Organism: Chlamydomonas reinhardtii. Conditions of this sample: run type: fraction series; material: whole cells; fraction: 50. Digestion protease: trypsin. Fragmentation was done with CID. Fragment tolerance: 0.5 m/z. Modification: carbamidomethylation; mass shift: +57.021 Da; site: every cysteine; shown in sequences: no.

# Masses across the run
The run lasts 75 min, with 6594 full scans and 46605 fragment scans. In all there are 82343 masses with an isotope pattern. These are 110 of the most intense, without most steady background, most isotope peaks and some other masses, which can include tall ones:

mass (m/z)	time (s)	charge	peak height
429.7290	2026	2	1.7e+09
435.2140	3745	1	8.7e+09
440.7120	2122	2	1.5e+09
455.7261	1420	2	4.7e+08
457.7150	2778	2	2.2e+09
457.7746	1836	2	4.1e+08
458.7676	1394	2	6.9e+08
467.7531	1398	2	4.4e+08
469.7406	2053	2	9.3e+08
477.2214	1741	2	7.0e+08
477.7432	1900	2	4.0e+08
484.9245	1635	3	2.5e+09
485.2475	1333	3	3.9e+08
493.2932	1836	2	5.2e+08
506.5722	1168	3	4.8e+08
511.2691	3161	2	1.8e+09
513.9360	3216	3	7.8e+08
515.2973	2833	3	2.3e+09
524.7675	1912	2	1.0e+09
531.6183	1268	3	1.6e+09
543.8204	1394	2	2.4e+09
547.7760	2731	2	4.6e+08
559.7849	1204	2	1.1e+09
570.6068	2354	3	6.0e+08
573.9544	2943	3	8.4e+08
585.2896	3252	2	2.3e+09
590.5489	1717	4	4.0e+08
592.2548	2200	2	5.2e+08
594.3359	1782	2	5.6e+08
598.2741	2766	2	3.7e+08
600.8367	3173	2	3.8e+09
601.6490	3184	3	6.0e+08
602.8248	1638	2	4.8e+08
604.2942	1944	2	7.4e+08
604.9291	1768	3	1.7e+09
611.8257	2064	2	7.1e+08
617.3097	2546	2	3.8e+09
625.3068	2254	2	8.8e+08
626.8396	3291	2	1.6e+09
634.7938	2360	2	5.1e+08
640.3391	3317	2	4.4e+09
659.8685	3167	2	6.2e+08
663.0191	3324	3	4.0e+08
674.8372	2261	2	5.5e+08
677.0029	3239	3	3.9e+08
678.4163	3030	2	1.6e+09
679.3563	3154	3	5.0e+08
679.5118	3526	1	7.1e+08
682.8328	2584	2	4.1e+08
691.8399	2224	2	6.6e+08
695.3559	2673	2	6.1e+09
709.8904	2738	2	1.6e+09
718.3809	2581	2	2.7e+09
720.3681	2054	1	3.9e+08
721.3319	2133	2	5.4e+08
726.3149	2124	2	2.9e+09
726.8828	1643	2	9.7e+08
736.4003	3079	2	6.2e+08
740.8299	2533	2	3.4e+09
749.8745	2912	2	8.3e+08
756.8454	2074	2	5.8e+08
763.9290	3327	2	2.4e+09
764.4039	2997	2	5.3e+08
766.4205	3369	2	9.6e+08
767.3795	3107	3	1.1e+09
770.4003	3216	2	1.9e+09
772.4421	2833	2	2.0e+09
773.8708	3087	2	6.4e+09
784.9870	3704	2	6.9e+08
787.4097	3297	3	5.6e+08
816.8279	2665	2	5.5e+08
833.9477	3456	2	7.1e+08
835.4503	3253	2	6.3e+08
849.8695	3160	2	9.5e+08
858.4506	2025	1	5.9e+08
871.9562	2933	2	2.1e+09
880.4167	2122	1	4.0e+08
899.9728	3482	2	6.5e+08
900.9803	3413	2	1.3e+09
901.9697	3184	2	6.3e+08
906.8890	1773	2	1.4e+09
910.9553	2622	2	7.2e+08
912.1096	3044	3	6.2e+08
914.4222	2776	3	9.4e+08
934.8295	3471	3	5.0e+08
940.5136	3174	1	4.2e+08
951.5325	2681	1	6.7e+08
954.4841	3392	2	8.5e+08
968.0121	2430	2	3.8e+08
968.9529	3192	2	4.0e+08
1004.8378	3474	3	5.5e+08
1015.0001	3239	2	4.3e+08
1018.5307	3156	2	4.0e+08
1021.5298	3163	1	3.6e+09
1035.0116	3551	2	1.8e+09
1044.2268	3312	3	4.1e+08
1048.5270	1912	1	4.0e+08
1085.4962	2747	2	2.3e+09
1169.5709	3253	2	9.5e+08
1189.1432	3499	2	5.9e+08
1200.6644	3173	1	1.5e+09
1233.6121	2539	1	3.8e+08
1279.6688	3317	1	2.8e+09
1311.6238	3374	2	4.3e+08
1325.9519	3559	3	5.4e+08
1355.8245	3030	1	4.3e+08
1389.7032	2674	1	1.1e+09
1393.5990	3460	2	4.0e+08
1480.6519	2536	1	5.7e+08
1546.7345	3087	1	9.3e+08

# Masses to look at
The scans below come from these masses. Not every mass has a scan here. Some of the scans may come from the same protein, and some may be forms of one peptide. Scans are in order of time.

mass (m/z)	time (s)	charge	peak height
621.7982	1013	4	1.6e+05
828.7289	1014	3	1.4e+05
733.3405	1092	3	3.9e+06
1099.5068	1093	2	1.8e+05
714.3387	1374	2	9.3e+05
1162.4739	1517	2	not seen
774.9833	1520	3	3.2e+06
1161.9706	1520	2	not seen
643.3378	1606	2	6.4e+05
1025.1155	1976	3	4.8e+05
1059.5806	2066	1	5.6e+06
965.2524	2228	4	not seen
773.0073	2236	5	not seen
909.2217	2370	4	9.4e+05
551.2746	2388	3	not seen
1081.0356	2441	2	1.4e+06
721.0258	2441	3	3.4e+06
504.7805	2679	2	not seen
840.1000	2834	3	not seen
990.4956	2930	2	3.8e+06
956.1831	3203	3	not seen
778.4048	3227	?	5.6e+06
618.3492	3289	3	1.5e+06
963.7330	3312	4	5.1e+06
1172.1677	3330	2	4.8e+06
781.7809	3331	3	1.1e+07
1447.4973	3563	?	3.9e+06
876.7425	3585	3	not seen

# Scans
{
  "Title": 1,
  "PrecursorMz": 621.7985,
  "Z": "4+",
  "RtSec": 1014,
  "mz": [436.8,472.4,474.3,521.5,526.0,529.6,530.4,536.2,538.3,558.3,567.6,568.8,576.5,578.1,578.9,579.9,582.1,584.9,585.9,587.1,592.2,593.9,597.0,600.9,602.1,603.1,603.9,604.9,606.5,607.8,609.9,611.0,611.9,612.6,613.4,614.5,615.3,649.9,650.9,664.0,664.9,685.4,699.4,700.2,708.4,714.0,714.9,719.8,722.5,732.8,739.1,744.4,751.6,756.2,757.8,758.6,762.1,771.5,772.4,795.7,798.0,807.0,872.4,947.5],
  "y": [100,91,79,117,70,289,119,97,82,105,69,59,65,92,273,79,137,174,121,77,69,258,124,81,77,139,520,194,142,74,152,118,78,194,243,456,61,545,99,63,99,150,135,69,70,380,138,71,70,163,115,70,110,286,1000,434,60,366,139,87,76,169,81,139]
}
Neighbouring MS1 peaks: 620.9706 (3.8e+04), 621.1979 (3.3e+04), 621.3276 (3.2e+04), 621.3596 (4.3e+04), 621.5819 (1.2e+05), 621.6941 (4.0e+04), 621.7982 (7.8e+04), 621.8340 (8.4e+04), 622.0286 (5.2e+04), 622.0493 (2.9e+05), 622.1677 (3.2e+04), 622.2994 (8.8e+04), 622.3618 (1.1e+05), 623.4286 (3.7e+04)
Identified fragments: 614.5 is y14^2, 649.9 is y15^2, 714.0 is y17^2, 771.5 is y18^2, 807.0 is y19^2, 558.3 is b6, 744.4 is b8, 872.4 is b10, 436.8 is b10^2, 472.4 is b11^2, 593.9 is b14^2, 664.9 is b16^2, 722.5 is b17^2, 685.4 is y16^2 or b24^3
Potential peptides:
1. GTKAEAGEGAADGAAADGAEGAKPAAGGR	probable
Source protein: C2H2-type domain-containing protein (CHLRE_03g152150v5, A8J2L0)

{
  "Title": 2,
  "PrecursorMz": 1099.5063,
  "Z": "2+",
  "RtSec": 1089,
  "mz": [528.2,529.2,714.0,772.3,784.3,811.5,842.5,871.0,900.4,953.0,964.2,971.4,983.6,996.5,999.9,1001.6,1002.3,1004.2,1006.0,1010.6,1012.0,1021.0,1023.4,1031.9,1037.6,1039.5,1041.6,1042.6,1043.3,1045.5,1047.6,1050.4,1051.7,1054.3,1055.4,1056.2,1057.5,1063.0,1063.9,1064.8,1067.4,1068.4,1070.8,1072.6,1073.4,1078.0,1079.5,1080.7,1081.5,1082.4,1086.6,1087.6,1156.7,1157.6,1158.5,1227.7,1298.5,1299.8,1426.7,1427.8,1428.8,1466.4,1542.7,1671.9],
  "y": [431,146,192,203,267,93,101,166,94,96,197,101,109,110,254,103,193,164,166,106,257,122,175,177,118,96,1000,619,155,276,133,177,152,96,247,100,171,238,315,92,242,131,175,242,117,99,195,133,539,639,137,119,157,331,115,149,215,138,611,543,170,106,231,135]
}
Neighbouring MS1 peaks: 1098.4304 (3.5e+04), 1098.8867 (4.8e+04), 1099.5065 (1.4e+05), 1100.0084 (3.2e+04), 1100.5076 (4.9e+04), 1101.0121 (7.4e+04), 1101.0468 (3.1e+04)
Identified fragments: 528.2 is y6, 784.3 is y9, 1041.6 is y12, 1156.7 is y13, 1227.7 is y14, 1298.5 is y15, 1426.7 is y17, 714.0 is y17^2, 842.5 is y20^2, 871.0 is y21^2, 964.2 is y23^2, 1063.9 is y25^2, 772.3 is b9, 900.4 is b11, 971.4 is b12, 1157.6 is b14, 1542.7 is b19, 529.2 is y6 M+1, 1042.6 is y12 M+1, 1158.5 is b14 M+1, 1427.8 is y17 M+1
Potential peptides:
1. AEAGEGAADGAAADGAEGAKPAAGGR	confident
Source protein: C2H2-type domain-containing protein (CHLRE_03g152150v5, A8J2L0)

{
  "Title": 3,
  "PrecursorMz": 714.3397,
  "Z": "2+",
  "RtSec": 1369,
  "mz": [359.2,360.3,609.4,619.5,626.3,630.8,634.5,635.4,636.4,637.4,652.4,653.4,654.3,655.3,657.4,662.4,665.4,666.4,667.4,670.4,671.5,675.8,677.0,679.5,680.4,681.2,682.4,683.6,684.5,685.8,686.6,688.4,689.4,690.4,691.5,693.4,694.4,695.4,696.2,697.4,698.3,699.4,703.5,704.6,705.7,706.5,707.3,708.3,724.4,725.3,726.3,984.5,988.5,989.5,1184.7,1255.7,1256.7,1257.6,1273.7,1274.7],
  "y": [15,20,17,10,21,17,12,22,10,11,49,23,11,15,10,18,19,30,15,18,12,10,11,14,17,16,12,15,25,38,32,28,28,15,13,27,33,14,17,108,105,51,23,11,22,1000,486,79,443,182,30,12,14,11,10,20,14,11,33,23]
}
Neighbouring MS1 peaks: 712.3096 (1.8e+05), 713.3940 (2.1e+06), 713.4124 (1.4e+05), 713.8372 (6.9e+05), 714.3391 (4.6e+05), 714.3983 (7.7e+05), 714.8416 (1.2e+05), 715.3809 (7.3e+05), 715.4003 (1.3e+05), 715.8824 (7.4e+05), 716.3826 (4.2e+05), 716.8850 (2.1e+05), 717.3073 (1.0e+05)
Identified fragments: no assignments
Potential peptides: unidentified

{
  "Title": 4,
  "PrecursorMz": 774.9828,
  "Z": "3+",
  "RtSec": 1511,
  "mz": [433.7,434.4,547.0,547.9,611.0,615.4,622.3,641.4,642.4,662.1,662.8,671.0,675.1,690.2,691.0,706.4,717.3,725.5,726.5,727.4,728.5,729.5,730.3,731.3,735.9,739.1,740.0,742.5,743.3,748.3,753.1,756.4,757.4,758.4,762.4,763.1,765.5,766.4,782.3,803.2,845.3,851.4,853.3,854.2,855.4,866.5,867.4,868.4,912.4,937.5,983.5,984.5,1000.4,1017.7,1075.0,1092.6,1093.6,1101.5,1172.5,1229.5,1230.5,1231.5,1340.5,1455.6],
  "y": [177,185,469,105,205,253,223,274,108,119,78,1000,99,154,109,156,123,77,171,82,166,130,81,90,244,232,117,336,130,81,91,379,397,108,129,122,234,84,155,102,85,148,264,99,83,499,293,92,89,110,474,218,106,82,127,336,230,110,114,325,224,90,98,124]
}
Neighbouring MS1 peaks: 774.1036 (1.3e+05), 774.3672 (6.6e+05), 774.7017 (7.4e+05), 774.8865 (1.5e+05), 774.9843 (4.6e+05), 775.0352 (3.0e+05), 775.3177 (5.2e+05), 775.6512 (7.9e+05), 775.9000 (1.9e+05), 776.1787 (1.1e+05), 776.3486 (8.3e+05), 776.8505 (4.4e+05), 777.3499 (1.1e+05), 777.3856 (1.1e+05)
Identified fragments: 622.3 is y5, 782.3 is y6, 853.3 is y7, 1000.4 is y8, 1172.5 is y10, 1340.5 is y12, 671.0 is y12^2, 706.4 is y13^2, 726.5 is b8, 912.4 is b10, 983.5 is b11, 735.9 is b16^2, 851.4 is b18^2, 937.5 is b20^2, 1017.7 is b21^2, 1075.0 is b22^2, 727.4 is b8 M+1, 854.2 is y7 M+1, 984.5 is b11 M+1
Potential peptides:
1. KPAGEGADGEAPAGDFACGDCDR	confident
Source protein: C2H2-type domain-containing protein (CHLRE_03g152150v5, A8J2L0)

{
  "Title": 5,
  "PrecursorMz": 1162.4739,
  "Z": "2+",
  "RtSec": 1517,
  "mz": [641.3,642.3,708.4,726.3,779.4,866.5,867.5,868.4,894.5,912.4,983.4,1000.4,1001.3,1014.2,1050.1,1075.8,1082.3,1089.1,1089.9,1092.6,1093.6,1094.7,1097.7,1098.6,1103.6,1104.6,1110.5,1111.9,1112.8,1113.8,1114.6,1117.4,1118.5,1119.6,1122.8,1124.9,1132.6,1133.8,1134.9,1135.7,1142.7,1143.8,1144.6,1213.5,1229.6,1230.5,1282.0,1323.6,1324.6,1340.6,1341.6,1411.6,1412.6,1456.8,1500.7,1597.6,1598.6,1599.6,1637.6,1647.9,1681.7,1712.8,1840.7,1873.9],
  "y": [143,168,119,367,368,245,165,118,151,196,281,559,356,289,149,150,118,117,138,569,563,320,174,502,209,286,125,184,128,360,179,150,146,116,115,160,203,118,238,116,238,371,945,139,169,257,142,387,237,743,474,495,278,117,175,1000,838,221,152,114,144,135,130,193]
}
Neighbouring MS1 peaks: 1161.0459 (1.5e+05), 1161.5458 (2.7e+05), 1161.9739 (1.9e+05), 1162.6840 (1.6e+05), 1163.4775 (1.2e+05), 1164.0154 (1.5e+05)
Identified fragments: 1000.4 is y8, 1340.6 is y12, 1411.6 is y13, 1597.6 is y15, 1712.8 is y16, 1840.7 is y18, 1014.2 is y20^2, 726.3 is b8, 912.4 is b10, 983.4 is b11, 1323.6 is b15, 1873.9 is b20, 708.4 is b8-H2O, 894.5 is b10-H2O, 1001.3 is y8 M+1, 1324.6 is b15 M+1, 1341.6 is y12 M+1, 1412.6 is y13 M+1, 1598.6 is y15 M+1
Potential peptides:
1. KPAGEGADGEAPAGDFACGDCDR as its M+1 isotope	probable
Source protein: C2H2-type domain-containing protein (CHLRE_03g152150v5, A8J2L0)

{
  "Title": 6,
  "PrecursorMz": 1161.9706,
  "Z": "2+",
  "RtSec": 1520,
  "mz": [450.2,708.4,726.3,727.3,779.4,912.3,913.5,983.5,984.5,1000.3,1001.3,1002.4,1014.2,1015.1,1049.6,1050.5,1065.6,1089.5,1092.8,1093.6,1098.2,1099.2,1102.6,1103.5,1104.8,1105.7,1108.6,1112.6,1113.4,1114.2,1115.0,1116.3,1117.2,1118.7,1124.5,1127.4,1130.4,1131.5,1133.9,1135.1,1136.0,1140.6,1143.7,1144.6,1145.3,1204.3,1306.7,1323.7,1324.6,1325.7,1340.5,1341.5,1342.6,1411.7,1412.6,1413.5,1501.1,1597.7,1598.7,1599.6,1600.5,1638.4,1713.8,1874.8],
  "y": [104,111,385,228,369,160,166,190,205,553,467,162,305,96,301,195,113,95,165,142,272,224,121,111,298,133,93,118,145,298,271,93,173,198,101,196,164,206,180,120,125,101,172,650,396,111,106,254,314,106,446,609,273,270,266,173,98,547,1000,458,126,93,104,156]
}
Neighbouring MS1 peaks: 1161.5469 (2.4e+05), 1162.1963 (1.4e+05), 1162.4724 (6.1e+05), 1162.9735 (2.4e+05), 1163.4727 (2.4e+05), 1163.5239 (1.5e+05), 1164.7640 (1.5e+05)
Same neutral mass as scan 4, in a different charge state and at about the same time. Recurring here: scan 4's b8, b10, b11, y8 and y12.
Identified fragments: 450.2 is y3, 1000.3 is y8, 1340.5 is y12, 1411.7 is y13, 1597.7 is y15, 1014.2 is y20^2, 1049.6 is y21^2, 726.3 is b8, 912.3 is b10, 983.5 is b11, 1323.7 is b15, 708.4 is b8-H2O, 1306.7 is b15-NH3, 727.3 is b8 M+1, 1412.6 is y13 M+1
Potential peptides:
1. KPAGEGADGEAPAGDFACGDCDR	probable
Source protein: C2H2-type domain-containing protein (CHLRE_03g152150v5, A8J2L0)

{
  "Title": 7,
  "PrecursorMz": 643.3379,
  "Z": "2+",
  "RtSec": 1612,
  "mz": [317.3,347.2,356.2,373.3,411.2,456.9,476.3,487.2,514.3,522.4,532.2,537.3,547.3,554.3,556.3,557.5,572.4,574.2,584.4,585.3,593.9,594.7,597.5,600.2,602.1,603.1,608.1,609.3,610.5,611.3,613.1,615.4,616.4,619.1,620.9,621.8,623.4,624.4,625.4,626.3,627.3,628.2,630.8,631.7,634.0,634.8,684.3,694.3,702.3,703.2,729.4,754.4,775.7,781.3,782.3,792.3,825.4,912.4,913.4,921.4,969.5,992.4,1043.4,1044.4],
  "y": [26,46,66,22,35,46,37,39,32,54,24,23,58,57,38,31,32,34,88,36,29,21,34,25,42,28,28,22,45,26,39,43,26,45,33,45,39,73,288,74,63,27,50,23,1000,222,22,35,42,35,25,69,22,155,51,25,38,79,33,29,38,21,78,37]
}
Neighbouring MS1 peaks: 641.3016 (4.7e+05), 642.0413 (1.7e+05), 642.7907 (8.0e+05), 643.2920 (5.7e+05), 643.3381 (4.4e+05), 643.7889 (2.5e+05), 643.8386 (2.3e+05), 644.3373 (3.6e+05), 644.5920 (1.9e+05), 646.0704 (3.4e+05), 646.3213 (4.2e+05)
Identified fragments: 317.3 is y3, 487.2 is y5, 584.4 is y6, 754.4 is y8, 825.4 is y9, 532.2 is b6, 702.3 is b8, 969.5 is b11, 624.4 is y7-NH3, 514.3 is b6-H2O, 684.3 is b8-H2O, 781.3 is b9-H2O, 634.0 is p-H2O^2, 585.3 is y6 M+1, 782.3 is b9-H2O M+1
Potential peptides:
1. AAASCALGPAVAAR	confident
Source protein: Alpha-glucan water dikinase phosphohistidine-like domain-containing protein (CHLRE_08g363874v5, A0A2K3DGQ5)

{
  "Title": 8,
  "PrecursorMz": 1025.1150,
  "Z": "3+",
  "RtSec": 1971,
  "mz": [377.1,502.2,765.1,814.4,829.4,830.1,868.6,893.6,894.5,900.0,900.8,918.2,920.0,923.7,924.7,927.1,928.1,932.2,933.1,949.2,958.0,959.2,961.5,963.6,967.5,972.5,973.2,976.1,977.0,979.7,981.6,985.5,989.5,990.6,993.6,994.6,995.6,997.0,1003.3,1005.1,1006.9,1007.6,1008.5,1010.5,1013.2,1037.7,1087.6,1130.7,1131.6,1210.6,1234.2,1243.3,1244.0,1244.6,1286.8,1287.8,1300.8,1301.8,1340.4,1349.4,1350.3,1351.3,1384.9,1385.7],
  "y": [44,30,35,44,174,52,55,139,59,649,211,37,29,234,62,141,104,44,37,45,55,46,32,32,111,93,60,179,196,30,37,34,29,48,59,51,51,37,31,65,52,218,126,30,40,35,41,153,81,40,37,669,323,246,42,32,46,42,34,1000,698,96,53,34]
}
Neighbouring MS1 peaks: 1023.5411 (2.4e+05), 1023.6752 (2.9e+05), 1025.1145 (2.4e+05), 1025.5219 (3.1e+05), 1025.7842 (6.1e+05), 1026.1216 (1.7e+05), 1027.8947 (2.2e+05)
Identified fragments: 893.6 is y18^2, 1130.7 is y22^2, 1243.3 is y25^2, 829.4 is y25^3, 1300.8 is y26^2, 1349.4 is y27^2, 900.0 is y27^3, 923.7 is y28^3, 377.1 is b4, 814.4 is b9, 1005.1 is b20^2, 972.5 is y29^3 or a11
Potential peptides:
1. GTFAPDPGASVCQPCPAGTHAAATGSTGCNR	probable
Source protein: Tyrosine-protein kinase ephrin type A/B receptor-like domain-containing protein (CHLRE_06g309900v5, A0A2K3DRK8)

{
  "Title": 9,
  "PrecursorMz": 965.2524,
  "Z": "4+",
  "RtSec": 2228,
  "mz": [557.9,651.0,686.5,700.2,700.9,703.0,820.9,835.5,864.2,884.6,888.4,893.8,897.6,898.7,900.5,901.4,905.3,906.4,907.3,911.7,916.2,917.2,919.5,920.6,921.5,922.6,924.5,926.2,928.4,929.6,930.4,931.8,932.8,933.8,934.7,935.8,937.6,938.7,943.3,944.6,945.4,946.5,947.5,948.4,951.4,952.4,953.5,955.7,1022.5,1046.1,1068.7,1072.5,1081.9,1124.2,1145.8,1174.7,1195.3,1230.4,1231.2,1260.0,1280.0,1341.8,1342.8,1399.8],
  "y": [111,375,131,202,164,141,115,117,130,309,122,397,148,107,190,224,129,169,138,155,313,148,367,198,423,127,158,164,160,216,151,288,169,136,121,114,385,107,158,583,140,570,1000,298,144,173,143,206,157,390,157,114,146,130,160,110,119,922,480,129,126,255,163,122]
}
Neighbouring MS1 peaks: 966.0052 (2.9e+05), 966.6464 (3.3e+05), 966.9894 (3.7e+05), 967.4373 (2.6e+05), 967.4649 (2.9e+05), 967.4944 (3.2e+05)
Identified fragments: 1341.8 is y13, 897.6 is y18^2, 1046.1 is y21^2, 1081.9 is y22^2, 1230.4 is y25^2, 1280.0 is y26^2, 835.5 is b7, 906.4 is b8, 557.9 is b10^2, 651.0 is b12^2, 1399.8 is b13, 884.6 is b17^2, 1068.7 is b21^2, 1145.8 is b23^2, 1195.3 is b24^2, 1342.8 is y13 M+1
Potential peptides:
1. AREHVIEAHAADVPAEAPAEAPGVKPPPPEGVELPPGR	probable
Source protein: C2H2-type domain-containing protein (CHLRE_03g152150v5, A8J2L0)

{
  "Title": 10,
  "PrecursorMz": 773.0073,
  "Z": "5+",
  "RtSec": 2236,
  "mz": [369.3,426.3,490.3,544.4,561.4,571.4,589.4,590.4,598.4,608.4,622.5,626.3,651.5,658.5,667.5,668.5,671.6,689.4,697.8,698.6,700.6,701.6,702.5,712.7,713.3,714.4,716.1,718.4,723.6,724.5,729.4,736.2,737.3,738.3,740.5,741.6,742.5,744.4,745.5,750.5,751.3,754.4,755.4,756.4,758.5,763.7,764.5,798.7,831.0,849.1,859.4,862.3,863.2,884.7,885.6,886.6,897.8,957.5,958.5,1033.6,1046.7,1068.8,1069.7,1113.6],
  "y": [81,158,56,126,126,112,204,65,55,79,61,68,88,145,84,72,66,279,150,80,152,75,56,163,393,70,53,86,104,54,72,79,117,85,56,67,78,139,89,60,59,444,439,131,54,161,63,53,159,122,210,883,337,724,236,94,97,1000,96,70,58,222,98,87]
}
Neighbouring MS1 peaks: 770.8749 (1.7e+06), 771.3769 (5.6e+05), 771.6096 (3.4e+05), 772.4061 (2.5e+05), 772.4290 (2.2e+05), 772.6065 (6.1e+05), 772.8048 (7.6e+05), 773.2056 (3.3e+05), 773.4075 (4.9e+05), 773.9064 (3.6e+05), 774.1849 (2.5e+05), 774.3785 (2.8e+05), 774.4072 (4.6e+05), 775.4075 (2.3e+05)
Identified fragments: 426.3 is y4, 862.3 is y17^2, 897.8 is y18^2, 697.8 is y21^3, 700.6 is b13^2, 849.1 is b16^2, 884.7 is b17^2, 1068.8 is b21^2, 750.5 is y7-NH3, 689.4 is b6-NH3 or b20^3
Potential peptides:
1. AREHVIEAHAADVPAEAPAEAPGVKPPPPEGVELPPGR as its M+3 isotope	probable
Source protein: C2H2-type domain-containing protein (CHLRE_03g152150v5, A8J2L0)

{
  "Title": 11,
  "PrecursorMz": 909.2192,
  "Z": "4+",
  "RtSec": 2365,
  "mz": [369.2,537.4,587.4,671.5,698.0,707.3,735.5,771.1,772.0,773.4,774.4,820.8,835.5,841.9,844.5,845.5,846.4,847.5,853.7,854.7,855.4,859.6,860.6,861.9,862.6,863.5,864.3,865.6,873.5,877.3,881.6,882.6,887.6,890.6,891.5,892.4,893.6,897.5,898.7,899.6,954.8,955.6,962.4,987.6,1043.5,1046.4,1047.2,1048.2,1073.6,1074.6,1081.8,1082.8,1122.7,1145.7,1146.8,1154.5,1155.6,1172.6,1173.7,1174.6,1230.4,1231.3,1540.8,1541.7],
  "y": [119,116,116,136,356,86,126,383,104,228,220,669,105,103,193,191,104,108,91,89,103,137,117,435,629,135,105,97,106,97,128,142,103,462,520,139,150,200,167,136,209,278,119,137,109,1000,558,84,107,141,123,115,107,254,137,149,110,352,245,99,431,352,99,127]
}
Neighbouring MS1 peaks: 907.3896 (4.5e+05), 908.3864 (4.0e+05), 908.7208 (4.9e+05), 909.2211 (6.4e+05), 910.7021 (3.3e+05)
Identified fragments: 897.5 is y18^2, 962.4 is y19^2, 1046.4 is y21^2, 698.0 is y21^3, 1230.4 is y25^2, 820.8 is y25^3, 853.7 is y26^3, 1073.6 is b10, 537.4 is b10^2, 1172.6 is b11, 1540.8 is b15, 771.1 is b15^2, 954.8 is b19^2, 1145.7 is b23^2, 893.6 is b27^3, 1154.5 is b11-H2O, 735.5 is b14^2 or y14^2, 887.6 is b8 or b27-H2O^3, 1081.8 is y22^2 or b22^2, 1155.6 is b11-H2O M+1, 1173.7 is b11 M+1
Potential peptides:
1. EHVIEAHAADVPAEAPAEAPGVKPPPPEGVELPPGR as its M+3 isotope	probable
Source protein: C2H2-type domain-containing protein (CHLRE_03g152150v5, A8J2L0)

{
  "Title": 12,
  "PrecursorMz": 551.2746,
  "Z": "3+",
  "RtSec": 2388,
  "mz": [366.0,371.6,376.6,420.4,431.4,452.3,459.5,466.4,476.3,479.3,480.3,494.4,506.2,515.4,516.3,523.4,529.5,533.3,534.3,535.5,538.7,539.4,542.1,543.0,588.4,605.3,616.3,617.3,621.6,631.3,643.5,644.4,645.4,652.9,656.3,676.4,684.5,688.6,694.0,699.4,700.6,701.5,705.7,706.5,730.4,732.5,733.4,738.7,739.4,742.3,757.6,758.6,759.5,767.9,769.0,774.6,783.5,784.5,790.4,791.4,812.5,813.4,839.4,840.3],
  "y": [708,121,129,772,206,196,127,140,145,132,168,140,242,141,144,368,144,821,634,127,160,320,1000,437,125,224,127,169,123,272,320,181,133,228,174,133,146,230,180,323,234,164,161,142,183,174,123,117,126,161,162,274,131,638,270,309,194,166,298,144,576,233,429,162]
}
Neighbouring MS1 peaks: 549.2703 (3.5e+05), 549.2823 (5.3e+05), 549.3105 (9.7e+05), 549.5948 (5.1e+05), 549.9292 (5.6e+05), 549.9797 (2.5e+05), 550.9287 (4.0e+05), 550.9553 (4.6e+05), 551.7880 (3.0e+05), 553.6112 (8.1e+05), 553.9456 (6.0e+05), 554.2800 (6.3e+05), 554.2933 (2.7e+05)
Identified fragments: 790.4 is y7, 643.5 is y11^2, 757.6 is y13^2, 479.3 is b4, 616.3 is b5, 730.4 is b6, 431.4 is b7^2, 617.3 is b10^2, 652.9 is b11^2, 366.0 is b6^2 or b3, 791.4 is y7 M+1
Potential peptides:
1. HIDLHNMGWEAVTK as its M+1 isotope	confident
Source protein: PB1 domain-containing protein (CHLRE_10g430501v5, A0A2K3D9U2)

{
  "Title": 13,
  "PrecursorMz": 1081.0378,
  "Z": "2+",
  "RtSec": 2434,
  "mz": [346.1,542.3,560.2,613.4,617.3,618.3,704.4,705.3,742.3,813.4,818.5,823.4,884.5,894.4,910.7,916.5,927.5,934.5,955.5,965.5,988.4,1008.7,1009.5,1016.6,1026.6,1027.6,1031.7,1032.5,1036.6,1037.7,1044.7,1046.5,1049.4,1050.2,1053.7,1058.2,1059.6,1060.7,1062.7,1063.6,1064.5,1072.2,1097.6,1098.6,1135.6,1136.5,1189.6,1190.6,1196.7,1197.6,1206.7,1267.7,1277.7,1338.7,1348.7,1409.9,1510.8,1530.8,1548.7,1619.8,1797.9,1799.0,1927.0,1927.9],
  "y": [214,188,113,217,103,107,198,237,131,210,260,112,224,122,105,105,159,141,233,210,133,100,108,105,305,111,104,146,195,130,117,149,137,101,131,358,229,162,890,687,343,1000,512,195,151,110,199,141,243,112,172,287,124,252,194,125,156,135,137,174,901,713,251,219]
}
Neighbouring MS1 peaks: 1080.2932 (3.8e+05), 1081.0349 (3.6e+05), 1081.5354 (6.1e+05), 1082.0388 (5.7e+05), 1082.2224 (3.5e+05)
Identified fragments: 542.3 is y6, 613.4 is y7, 742.3 is y8, 813.4 is y9, 884.5 is y10, 955.5 is y11, 1026.6 is y12, 1097.6 is y13, 1196.7 is y14, 1267.7 is y15, 1338.7 is y16, 1409.9 is y17, 705.3 is y17^2, 1510.8 is y18, 1797.9 is y21, 1927.0 is y22, 823.4 is b8, 894.4 is b9, 965.5 is b10, 1135.6 is b12, 1206.7 is b13, 1277.7 is b14, 1348.7 is b15, 1548.7 is b17, 1619.8 is b18, 1009.5 is y12-NH3, 346.1 is b3-H2O, 1046.5 is b11-H2O, 1530.8 is b17-H2O, 1072.2 is p-H2O^2, 1027.6 is y12 M+1, 1098.6 is y13 M+1, 1136.5 is b12 M+1, 1197.6 is y14 M+1, 1799.0 is y21 M+1, 1927.9 is y22 M+1
Potential peptides:
1. HPESEATAAAVAAAAAEAPAAGAR	confident
Source protein: C2H2-type domain-containing protein (CHLRE_03g152150v5, A8J2L0)

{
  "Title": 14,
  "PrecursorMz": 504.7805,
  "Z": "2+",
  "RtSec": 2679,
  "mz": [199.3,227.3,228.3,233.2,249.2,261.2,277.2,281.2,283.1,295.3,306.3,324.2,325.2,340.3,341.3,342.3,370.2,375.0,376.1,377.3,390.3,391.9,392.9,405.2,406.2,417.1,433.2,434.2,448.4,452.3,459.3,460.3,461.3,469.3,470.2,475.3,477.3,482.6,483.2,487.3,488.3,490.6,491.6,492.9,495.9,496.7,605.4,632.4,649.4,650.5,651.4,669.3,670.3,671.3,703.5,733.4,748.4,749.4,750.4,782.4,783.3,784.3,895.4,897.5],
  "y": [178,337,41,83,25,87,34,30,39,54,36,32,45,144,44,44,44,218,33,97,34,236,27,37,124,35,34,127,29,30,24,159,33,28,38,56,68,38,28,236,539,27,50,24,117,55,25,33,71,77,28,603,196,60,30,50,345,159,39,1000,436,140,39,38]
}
Identified fragments: 306.3 is y2, 377.3 is y3, 669.3 is y5, 782.4 is y6, 391.9 is y6^2, 895.4 is y7, 227.3 is b2, 340.3 is b3, 632.4 is b5, 703.5 is b6, 199.3 is a2, 495.9 is p-H2O^2, 670.3 is y5 M+1, 783.3 is y6 M+1
Potential peptides:
1. LLIYEAMR	probable
Source protein: uracil phosphoribosyltransferase (CHLRE_11g467778v5, A0A2K3D7Z5)

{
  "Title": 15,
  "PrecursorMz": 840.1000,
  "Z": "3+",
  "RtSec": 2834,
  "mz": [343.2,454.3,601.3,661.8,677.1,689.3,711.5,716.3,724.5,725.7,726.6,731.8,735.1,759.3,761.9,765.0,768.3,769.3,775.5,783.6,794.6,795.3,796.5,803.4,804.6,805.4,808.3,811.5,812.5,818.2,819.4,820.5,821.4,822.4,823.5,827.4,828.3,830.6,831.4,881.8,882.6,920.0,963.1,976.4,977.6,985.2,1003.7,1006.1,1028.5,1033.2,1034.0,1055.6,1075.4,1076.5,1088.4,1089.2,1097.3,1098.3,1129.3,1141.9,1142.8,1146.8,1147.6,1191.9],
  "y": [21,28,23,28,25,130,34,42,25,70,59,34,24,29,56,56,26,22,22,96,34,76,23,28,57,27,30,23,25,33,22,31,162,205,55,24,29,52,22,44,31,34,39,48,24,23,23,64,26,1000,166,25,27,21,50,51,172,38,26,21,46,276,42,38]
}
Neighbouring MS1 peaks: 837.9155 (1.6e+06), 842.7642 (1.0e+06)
Identified fragments: 661.8 is y11^2, 1033.2 is y18^2, 689.3 is y18^3, 1146.8 is y20^2, 454.3 is b4, 808.3 is b15^2, 1097.3 is y9 or b10
Potential peptides:
1. LIVQPCAEADVPKPPVEEELER	probable
Source protein: PB1 domain-containing protein (CHLRE_10g430501v5, A0A2K3D9U2)

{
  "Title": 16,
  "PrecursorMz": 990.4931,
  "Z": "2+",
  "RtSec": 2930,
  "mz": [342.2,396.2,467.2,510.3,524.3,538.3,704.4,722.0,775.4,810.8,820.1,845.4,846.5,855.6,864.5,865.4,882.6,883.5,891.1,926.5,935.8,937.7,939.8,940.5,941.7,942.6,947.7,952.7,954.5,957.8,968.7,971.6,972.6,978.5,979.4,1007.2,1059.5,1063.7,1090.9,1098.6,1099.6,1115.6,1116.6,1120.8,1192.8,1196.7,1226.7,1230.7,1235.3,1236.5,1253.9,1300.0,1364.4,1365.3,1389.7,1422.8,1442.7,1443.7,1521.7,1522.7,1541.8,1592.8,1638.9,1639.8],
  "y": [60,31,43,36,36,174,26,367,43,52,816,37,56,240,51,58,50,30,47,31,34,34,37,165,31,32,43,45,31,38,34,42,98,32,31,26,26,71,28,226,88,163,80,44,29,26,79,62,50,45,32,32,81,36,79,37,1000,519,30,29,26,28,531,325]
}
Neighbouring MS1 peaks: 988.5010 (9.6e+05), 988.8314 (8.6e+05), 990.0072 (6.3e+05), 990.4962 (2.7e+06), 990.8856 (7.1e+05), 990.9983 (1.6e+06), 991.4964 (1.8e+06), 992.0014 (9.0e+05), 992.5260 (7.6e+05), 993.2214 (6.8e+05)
Identified fragments: 704.4 is y8, 775.4 is y9, 846.5 is y10, 1115.6 is y13, 1230.7 is y14, 1442.7 is y16, 722.0 is y16^2, 1541.8 is y17, 1638.9 is y18, 820.1 is y18^2, 855.6 is y19^2, 891.1 is y20^2, 926.5 is y21^2, 538.3 is b7, 865.4 is b10, 1098.6 is y13-NH3, 1521.7 is a18, 1592.8 is a19, 1099.6 is y13-NH3 M+1, 1443.7 is y16 M+1, 1639.8 is y18 M+1
Potential peptides:
1. GAAAAPVPDDPTAAAAMAAAAAK	confident
Source protein: C2H2-type domain-containing protein (CHLRE_03g152150v5, A8J2L0)

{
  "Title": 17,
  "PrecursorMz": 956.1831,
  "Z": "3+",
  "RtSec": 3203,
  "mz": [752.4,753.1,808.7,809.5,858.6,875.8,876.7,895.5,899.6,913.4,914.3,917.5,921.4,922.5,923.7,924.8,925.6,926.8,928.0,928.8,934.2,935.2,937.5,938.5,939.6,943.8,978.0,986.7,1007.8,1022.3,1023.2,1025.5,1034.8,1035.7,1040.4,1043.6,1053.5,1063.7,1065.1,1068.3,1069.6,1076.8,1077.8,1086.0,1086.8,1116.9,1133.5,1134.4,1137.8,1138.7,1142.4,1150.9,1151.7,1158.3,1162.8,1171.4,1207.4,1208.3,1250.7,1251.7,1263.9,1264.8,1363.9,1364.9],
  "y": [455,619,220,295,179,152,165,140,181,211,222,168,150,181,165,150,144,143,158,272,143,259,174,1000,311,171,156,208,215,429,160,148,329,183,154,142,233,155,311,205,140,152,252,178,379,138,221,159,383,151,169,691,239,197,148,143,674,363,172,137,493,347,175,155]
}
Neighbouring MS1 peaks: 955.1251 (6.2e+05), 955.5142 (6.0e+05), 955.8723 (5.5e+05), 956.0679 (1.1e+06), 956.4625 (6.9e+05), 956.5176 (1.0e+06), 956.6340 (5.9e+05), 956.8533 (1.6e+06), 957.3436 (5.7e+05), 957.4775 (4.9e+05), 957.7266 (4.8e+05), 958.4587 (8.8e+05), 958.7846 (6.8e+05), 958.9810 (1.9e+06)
Identified fragments: 752.4 is y12^2, 858.6 is y14^2, 922.5 is y15^2, 986.7 is y16^2, 1022.3 is y17^2, 1086.0 is y18^2, 1150.9 is y19^2, 1207.4 is y20^2, 1263.9 is y21^2, 895.5 is b9, 1250.7 is b12, 1363.9 is b13, 1137.8 is b20^2, 1251.7 is b12 M+1, 1364.9 is b13 M+1
Potential peptides:
1. AGLVLLEQAQQVLPFHQTYHVGYVR	confident
Source protein: uracil phosphoribosyltransferase (CHLRE_11g467778v5, A0A2K3D7Z5)

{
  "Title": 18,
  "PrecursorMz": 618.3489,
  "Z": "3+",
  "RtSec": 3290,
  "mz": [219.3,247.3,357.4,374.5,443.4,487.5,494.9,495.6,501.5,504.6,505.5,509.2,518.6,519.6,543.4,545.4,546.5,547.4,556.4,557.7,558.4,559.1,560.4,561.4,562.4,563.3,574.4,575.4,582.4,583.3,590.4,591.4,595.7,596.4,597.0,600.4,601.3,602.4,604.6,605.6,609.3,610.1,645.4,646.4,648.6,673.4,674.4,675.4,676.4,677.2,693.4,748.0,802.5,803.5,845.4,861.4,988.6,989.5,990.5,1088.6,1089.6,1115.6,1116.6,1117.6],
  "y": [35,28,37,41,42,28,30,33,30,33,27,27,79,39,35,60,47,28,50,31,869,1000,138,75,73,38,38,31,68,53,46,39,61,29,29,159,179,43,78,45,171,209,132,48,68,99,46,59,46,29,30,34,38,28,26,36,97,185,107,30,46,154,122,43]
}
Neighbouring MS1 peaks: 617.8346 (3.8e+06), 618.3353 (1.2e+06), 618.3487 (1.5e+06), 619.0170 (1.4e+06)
Identified fragments: 558.4 is y5, 645.4 is y6, 845.4 is y8, 675.4 is y12^2, 861.4 is b7, 600.4 is b5-NH3, 610.1 is y11-H2O^2 or y11-NH3^2, 646.4 is y6 M+1
Potential peptides:
1. VKFEIPFFTVSGVQVR	probable
Source protein: Uncharacterized protein (CHLRE_06g262250v5, A8HXA2)

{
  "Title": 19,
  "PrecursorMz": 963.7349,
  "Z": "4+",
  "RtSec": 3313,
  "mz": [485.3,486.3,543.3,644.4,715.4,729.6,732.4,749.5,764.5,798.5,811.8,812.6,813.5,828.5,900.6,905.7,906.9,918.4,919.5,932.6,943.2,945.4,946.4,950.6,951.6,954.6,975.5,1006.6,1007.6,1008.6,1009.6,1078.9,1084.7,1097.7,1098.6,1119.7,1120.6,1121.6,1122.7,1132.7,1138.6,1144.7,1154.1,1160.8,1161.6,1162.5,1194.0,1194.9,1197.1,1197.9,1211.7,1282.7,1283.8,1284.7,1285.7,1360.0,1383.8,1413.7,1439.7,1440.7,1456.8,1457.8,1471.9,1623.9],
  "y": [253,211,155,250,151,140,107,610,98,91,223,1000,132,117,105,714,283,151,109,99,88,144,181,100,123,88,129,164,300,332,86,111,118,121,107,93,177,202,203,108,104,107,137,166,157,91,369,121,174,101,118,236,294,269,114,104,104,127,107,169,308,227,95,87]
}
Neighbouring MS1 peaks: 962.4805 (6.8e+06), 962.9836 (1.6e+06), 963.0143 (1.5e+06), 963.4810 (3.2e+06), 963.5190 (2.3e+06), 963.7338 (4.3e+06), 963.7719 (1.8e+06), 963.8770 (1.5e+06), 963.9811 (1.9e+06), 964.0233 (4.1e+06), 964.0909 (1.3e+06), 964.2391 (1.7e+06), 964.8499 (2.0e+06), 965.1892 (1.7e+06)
Identified fragments: no assignments
Potential peptides: unknown

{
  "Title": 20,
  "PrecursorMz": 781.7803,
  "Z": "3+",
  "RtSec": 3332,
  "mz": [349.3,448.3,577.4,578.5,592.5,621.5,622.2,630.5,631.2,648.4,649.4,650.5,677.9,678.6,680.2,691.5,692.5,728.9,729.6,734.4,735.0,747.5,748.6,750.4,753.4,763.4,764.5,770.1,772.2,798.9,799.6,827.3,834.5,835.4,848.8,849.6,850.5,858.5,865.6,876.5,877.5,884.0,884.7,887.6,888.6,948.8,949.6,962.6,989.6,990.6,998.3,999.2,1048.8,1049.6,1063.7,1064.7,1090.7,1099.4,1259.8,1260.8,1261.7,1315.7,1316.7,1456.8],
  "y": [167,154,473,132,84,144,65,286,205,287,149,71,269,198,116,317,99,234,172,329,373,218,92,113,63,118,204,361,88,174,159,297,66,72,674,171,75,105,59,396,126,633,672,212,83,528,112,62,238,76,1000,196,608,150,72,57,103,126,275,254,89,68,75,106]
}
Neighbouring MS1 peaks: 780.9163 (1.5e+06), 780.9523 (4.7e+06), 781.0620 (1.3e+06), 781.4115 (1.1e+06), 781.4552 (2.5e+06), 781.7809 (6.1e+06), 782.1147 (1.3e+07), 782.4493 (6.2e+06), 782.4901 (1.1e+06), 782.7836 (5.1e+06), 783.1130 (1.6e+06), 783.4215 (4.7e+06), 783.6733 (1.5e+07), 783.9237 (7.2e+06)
Identified fragments: 349.3 is y3, 448.3 is y4, 577.4 is y5, 648.4 is y6, 747.5 is y7, 876.5 is y8, 989.6 is y9, 1456.8 is y14, 728.9 is y14^2, 827.3 is y16^2, 592.5 is b6, 691.5 is b7, 887.6 is b9, 621.5 is b13^2, 677.9 is b14^2, 734.4 is b15^2, 798.9 is b16^2, 848.8 is b17^2, 884.0 is b18^2, 948.8 is b19^2, 998.3 is b20^2, 1048.8 is b21^2, 1099.4 is b22^2, 630.5 is y6-H2O, 858.5 is y8-H2O, 578.5 is y5 M+1, 649.4 is y6 M+1, 692.5 is b7 M+1, 748.6 is y7 M+1, 877.5 is y8 M+1, 888.6 is b9 M+1, 990.6 is y9 M+1
Potential peptides:
1. RAPAPVVPVPADALLEVAEVTTK	confident
Source protein: C2H2-type domain-containing protein (CHLRE_03g152150v5, A8J2L0)

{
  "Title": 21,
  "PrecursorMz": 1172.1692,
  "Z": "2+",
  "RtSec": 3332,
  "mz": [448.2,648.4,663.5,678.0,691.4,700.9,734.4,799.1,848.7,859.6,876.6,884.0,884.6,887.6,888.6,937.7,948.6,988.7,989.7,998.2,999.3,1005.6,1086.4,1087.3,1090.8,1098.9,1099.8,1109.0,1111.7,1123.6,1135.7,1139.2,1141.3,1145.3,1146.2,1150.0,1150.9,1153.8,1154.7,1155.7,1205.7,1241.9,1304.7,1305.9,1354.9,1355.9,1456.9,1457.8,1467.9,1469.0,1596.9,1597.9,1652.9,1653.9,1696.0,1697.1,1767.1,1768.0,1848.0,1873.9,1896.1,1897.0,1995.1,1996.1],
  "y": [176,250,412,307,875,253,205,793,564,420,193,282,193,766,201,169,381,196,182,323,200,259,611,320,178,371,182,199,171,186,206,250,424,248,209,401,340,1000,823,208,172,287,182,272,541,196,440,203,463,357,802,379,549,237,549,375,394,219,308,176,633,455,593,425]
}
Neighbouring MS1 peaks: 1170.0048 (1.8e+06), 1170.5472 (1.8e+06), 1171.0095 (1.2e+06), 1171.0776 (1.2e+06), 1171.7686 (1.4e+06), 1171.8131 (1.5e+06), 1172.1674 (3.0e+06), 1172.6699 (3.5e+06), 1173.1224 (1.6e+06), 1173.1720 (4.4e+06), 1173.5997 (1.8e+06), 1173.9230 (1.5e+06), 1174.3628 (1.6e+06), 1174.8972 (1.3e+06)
Same neutral mass as scan 20, in a different charge state and at about the same time. Shared peaks include that scan's b17^2, b18^2, b19^2, b20^2, y4, y6, y8 and y14.
Identified fragments: 448.2 is y4, 648.4 is y6, 876.6 is y8, 1456.9 is y14, 1652.9 is y16, 691.4 is b7, 887.6 is b9, 1241.9 is b13, 1354.9 is b14, 678.0 is b14^2, 1467.9 is b15, 734.4 is b15^2, 1596.9 is b16, 799.1 is b16^2, 1696.0 is b17, 848.7 is b17^2, 1767.1 is b18, 884.0 is b18^2, 1896.1 is b19, 948.6 is b19^2, 1995.1 is b20, 998.2 is b20^2, 663.5 is a7, 859.6 is a9, 888.6 is b9 M+1, 1355.9 is b14 M+1, 1457.8 is y14 M+1, 1469.0 is b15 M+1, 1597.9 is b16 M+1, 1653.9 is y16 M+1, 1697.1 is b17 M+1, 1768.0 is b18 M+1, 1897.0 is b19 M+1, 1996.1 is b20 M+1
Potential peptides:
1. RAPAPVVPVPADALLEVAEVTTK	confident
Source protein: C2H2-type domain-containing protein (CHLRE_03g152150v5, A8J2L0)

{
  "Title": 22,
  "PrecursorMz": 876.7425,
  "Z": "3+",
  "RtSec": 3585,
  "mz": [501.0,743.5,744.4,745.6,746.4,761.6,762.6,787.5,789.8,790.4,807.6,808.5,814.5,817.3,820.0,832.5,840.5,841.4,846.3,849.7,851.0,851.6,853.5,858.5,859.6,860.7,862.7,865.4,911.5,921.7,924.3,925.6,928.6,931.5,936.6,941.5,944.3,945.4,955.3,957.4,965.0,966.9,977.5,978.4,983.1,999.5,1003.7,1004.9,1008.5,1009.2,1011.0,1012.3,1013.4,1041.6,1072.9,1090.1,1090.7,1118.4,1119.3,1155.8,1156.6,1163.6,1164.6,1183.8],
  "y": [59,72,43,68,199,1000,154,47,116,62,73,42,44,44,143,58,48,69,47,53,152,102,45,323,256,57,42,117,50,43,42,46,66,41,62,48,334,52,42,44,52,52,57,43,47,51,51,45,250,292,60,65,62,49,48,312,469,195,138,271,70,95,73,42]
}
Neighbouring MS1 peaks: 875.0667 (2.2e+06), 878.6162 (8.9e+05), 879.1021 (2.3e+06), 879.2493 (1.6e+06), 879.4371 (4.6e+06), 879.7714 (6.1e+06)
Identified fragments: 787.5 is y6, 743.5 is y13^2, 807.6 is y14^2, 851.0 is y15^2, 944.3 is y16^2, 1008.5 is y17^2, 1090.1 is y18^2, 1155.8 is y19^2, 820.0 is y20^3
Potential peptides:
1. GNFMYEWSQMLAAVGRPEAEWR	probable
Source protein: PB1 domain-containing protein (CHLRE_10g430501v5, A0A2K3D9U2)

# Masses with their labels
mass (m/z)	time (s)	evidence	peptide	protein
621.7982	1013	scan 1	GTKAEAGEGAADGAAADGAEGAKPAAGGR	C2H2-type domain-containing protein (A8J2L0)
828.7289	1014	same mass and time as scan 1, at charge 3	GTKAEAGEGAADGAAADGAEGAKPAAGGR	C2H2-type domain-containing protein (A8J2L0)
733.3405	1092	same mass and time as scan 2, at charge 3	AEAGEGAADGAAADGAEGAKPAAGGR	C2H2-type domain-containing protein (A8J2L0)
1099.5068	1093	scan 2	AEAGEGAADGAAADGAEGAKPAAGGR	C2H2-type domain-containing protein (A8J2L0)
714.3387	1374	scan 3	unknown	-
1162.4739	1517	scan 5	KPAGEGADGEAPAGDFACGDCDR as its M+1 isotope	C2H2-type domain-containing protein (A8J2L0)
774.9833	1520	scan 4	KPAGEGADGEAPAGDFACGDCDR	C2H2-type domain-containing protein (A8J2L0)
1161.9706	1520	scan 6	KPAGEGADGEAPAGDFACGDCDR	C2H2-type domain-containing protein (A8J2L0)
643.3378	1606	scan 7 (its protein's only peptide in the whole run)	AAASCALGPAVAAR	Alpha-glucan water dikinase phosphohistidine-like domain-containing protein (A0A2K3DGQ5) (rests on one peptide)
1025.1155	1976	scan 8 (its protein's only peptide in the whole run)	GTFAPDPGASVCQPCPAGTHAAATGSTGCNR	Tyrosine-protein kinase ephrin type A/B receptor-like domain-containing protein (A0A2K3DRK8) (rests on one peptide)
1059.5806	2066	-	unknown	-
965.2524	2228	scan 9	AREHVIEAHAADVPAEAPAEAPGVKPPPPEGVELPPGR	C2H2-type domain-containing protein (A8J2L0)
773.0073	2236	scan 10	AREHVIEAHAADVPAEAPAEAPGVKPPPPEGVELPPGR as its M+3 isotope	C2H2-type domain-containing protein (A8J2L0)
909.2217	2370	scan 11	EHVIEAHAADVPAEAPAEAPGVKPPPPEGVELPPGR as its M+3 isotope	C2H2-type domain-containing protein (A8J2L0)
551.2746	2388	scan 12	HIDLHNMGWEAVTK as its M+1 isotope	PB1 domain-containing protein (A0A2K3D9U2)
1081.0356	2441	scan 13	HPESEATAAAVAAAAAEAPAAGAR	C2H2-type domain-containing protein (A8J2L0)
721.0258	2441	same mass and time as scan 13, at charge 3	HPESEATAAAVAAAAAEAPAAGAR	C2H2-type domain-containing protein (A8J2L0)
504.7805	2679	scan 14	LLIYEAMR	uracil phosphoribosyltransferase (A0A2K3D7Z5)
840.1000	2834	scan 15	LIVQPCAEADVPKPPVEEELER	PB1 domain-containing protein (A0A2K3D9U2)
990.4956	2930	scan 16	GAAAAPVPDDPTAAAAMAAAAAK	C2H2-type domain-containing protein (A8J2L0)
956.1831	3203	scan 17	AGLVLLEQAQQVLPFHQTYHVGYVR	uracil phosphoribosyltransferase (A0A2K3D7Z5)
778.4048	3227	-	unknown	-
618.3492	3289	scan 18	VKFEIPFFTVSGVQVR	Uncharacterized protein (A8HXA2)
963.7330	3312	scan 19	unknown	-
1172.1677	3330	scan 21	RAPAPVVPVPADALLEVAEVTTK	C2H2-type domain-containing protein (A8J2L0)
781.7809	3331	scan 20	RAPAPVVPVPADALLEVAEVTTK	C2H2-type domain-containing protein (A8J2L0)
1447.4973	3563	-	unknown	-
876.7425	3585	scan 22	GNFMYEWSQMLAAVGRPEAEWR	PB1 domain-containing protein (A0A2K3D9U2)

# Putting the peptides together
- Scans 1, 2, 4, 5, 6, 9, 10, 11, 13, 16, 20 and 21: 8 peptides of C2H2-type domain-containing protein (CHLRE_03g152150v5, A8J2L0). These scans cover residues 97-119, 135-158, 167-195, 208-230 and 264-324 of its 413 residues.
- Scans 12, 15 and 22: 3 peptides of PB1 domain-containing protein (CHLRE_10g430501v5, A0A2K3D9U2). These scans cover residues 288-309, 362-375 and 588-609 of its 690 residues.
- Scans 14 and 17: 2 peptides of uracil phosphoribosyltransferase (CHLRE_11g467778v5, A0A2K3D7Z5). These scans cover residues 87-94 and 131-155 of its 264 residues.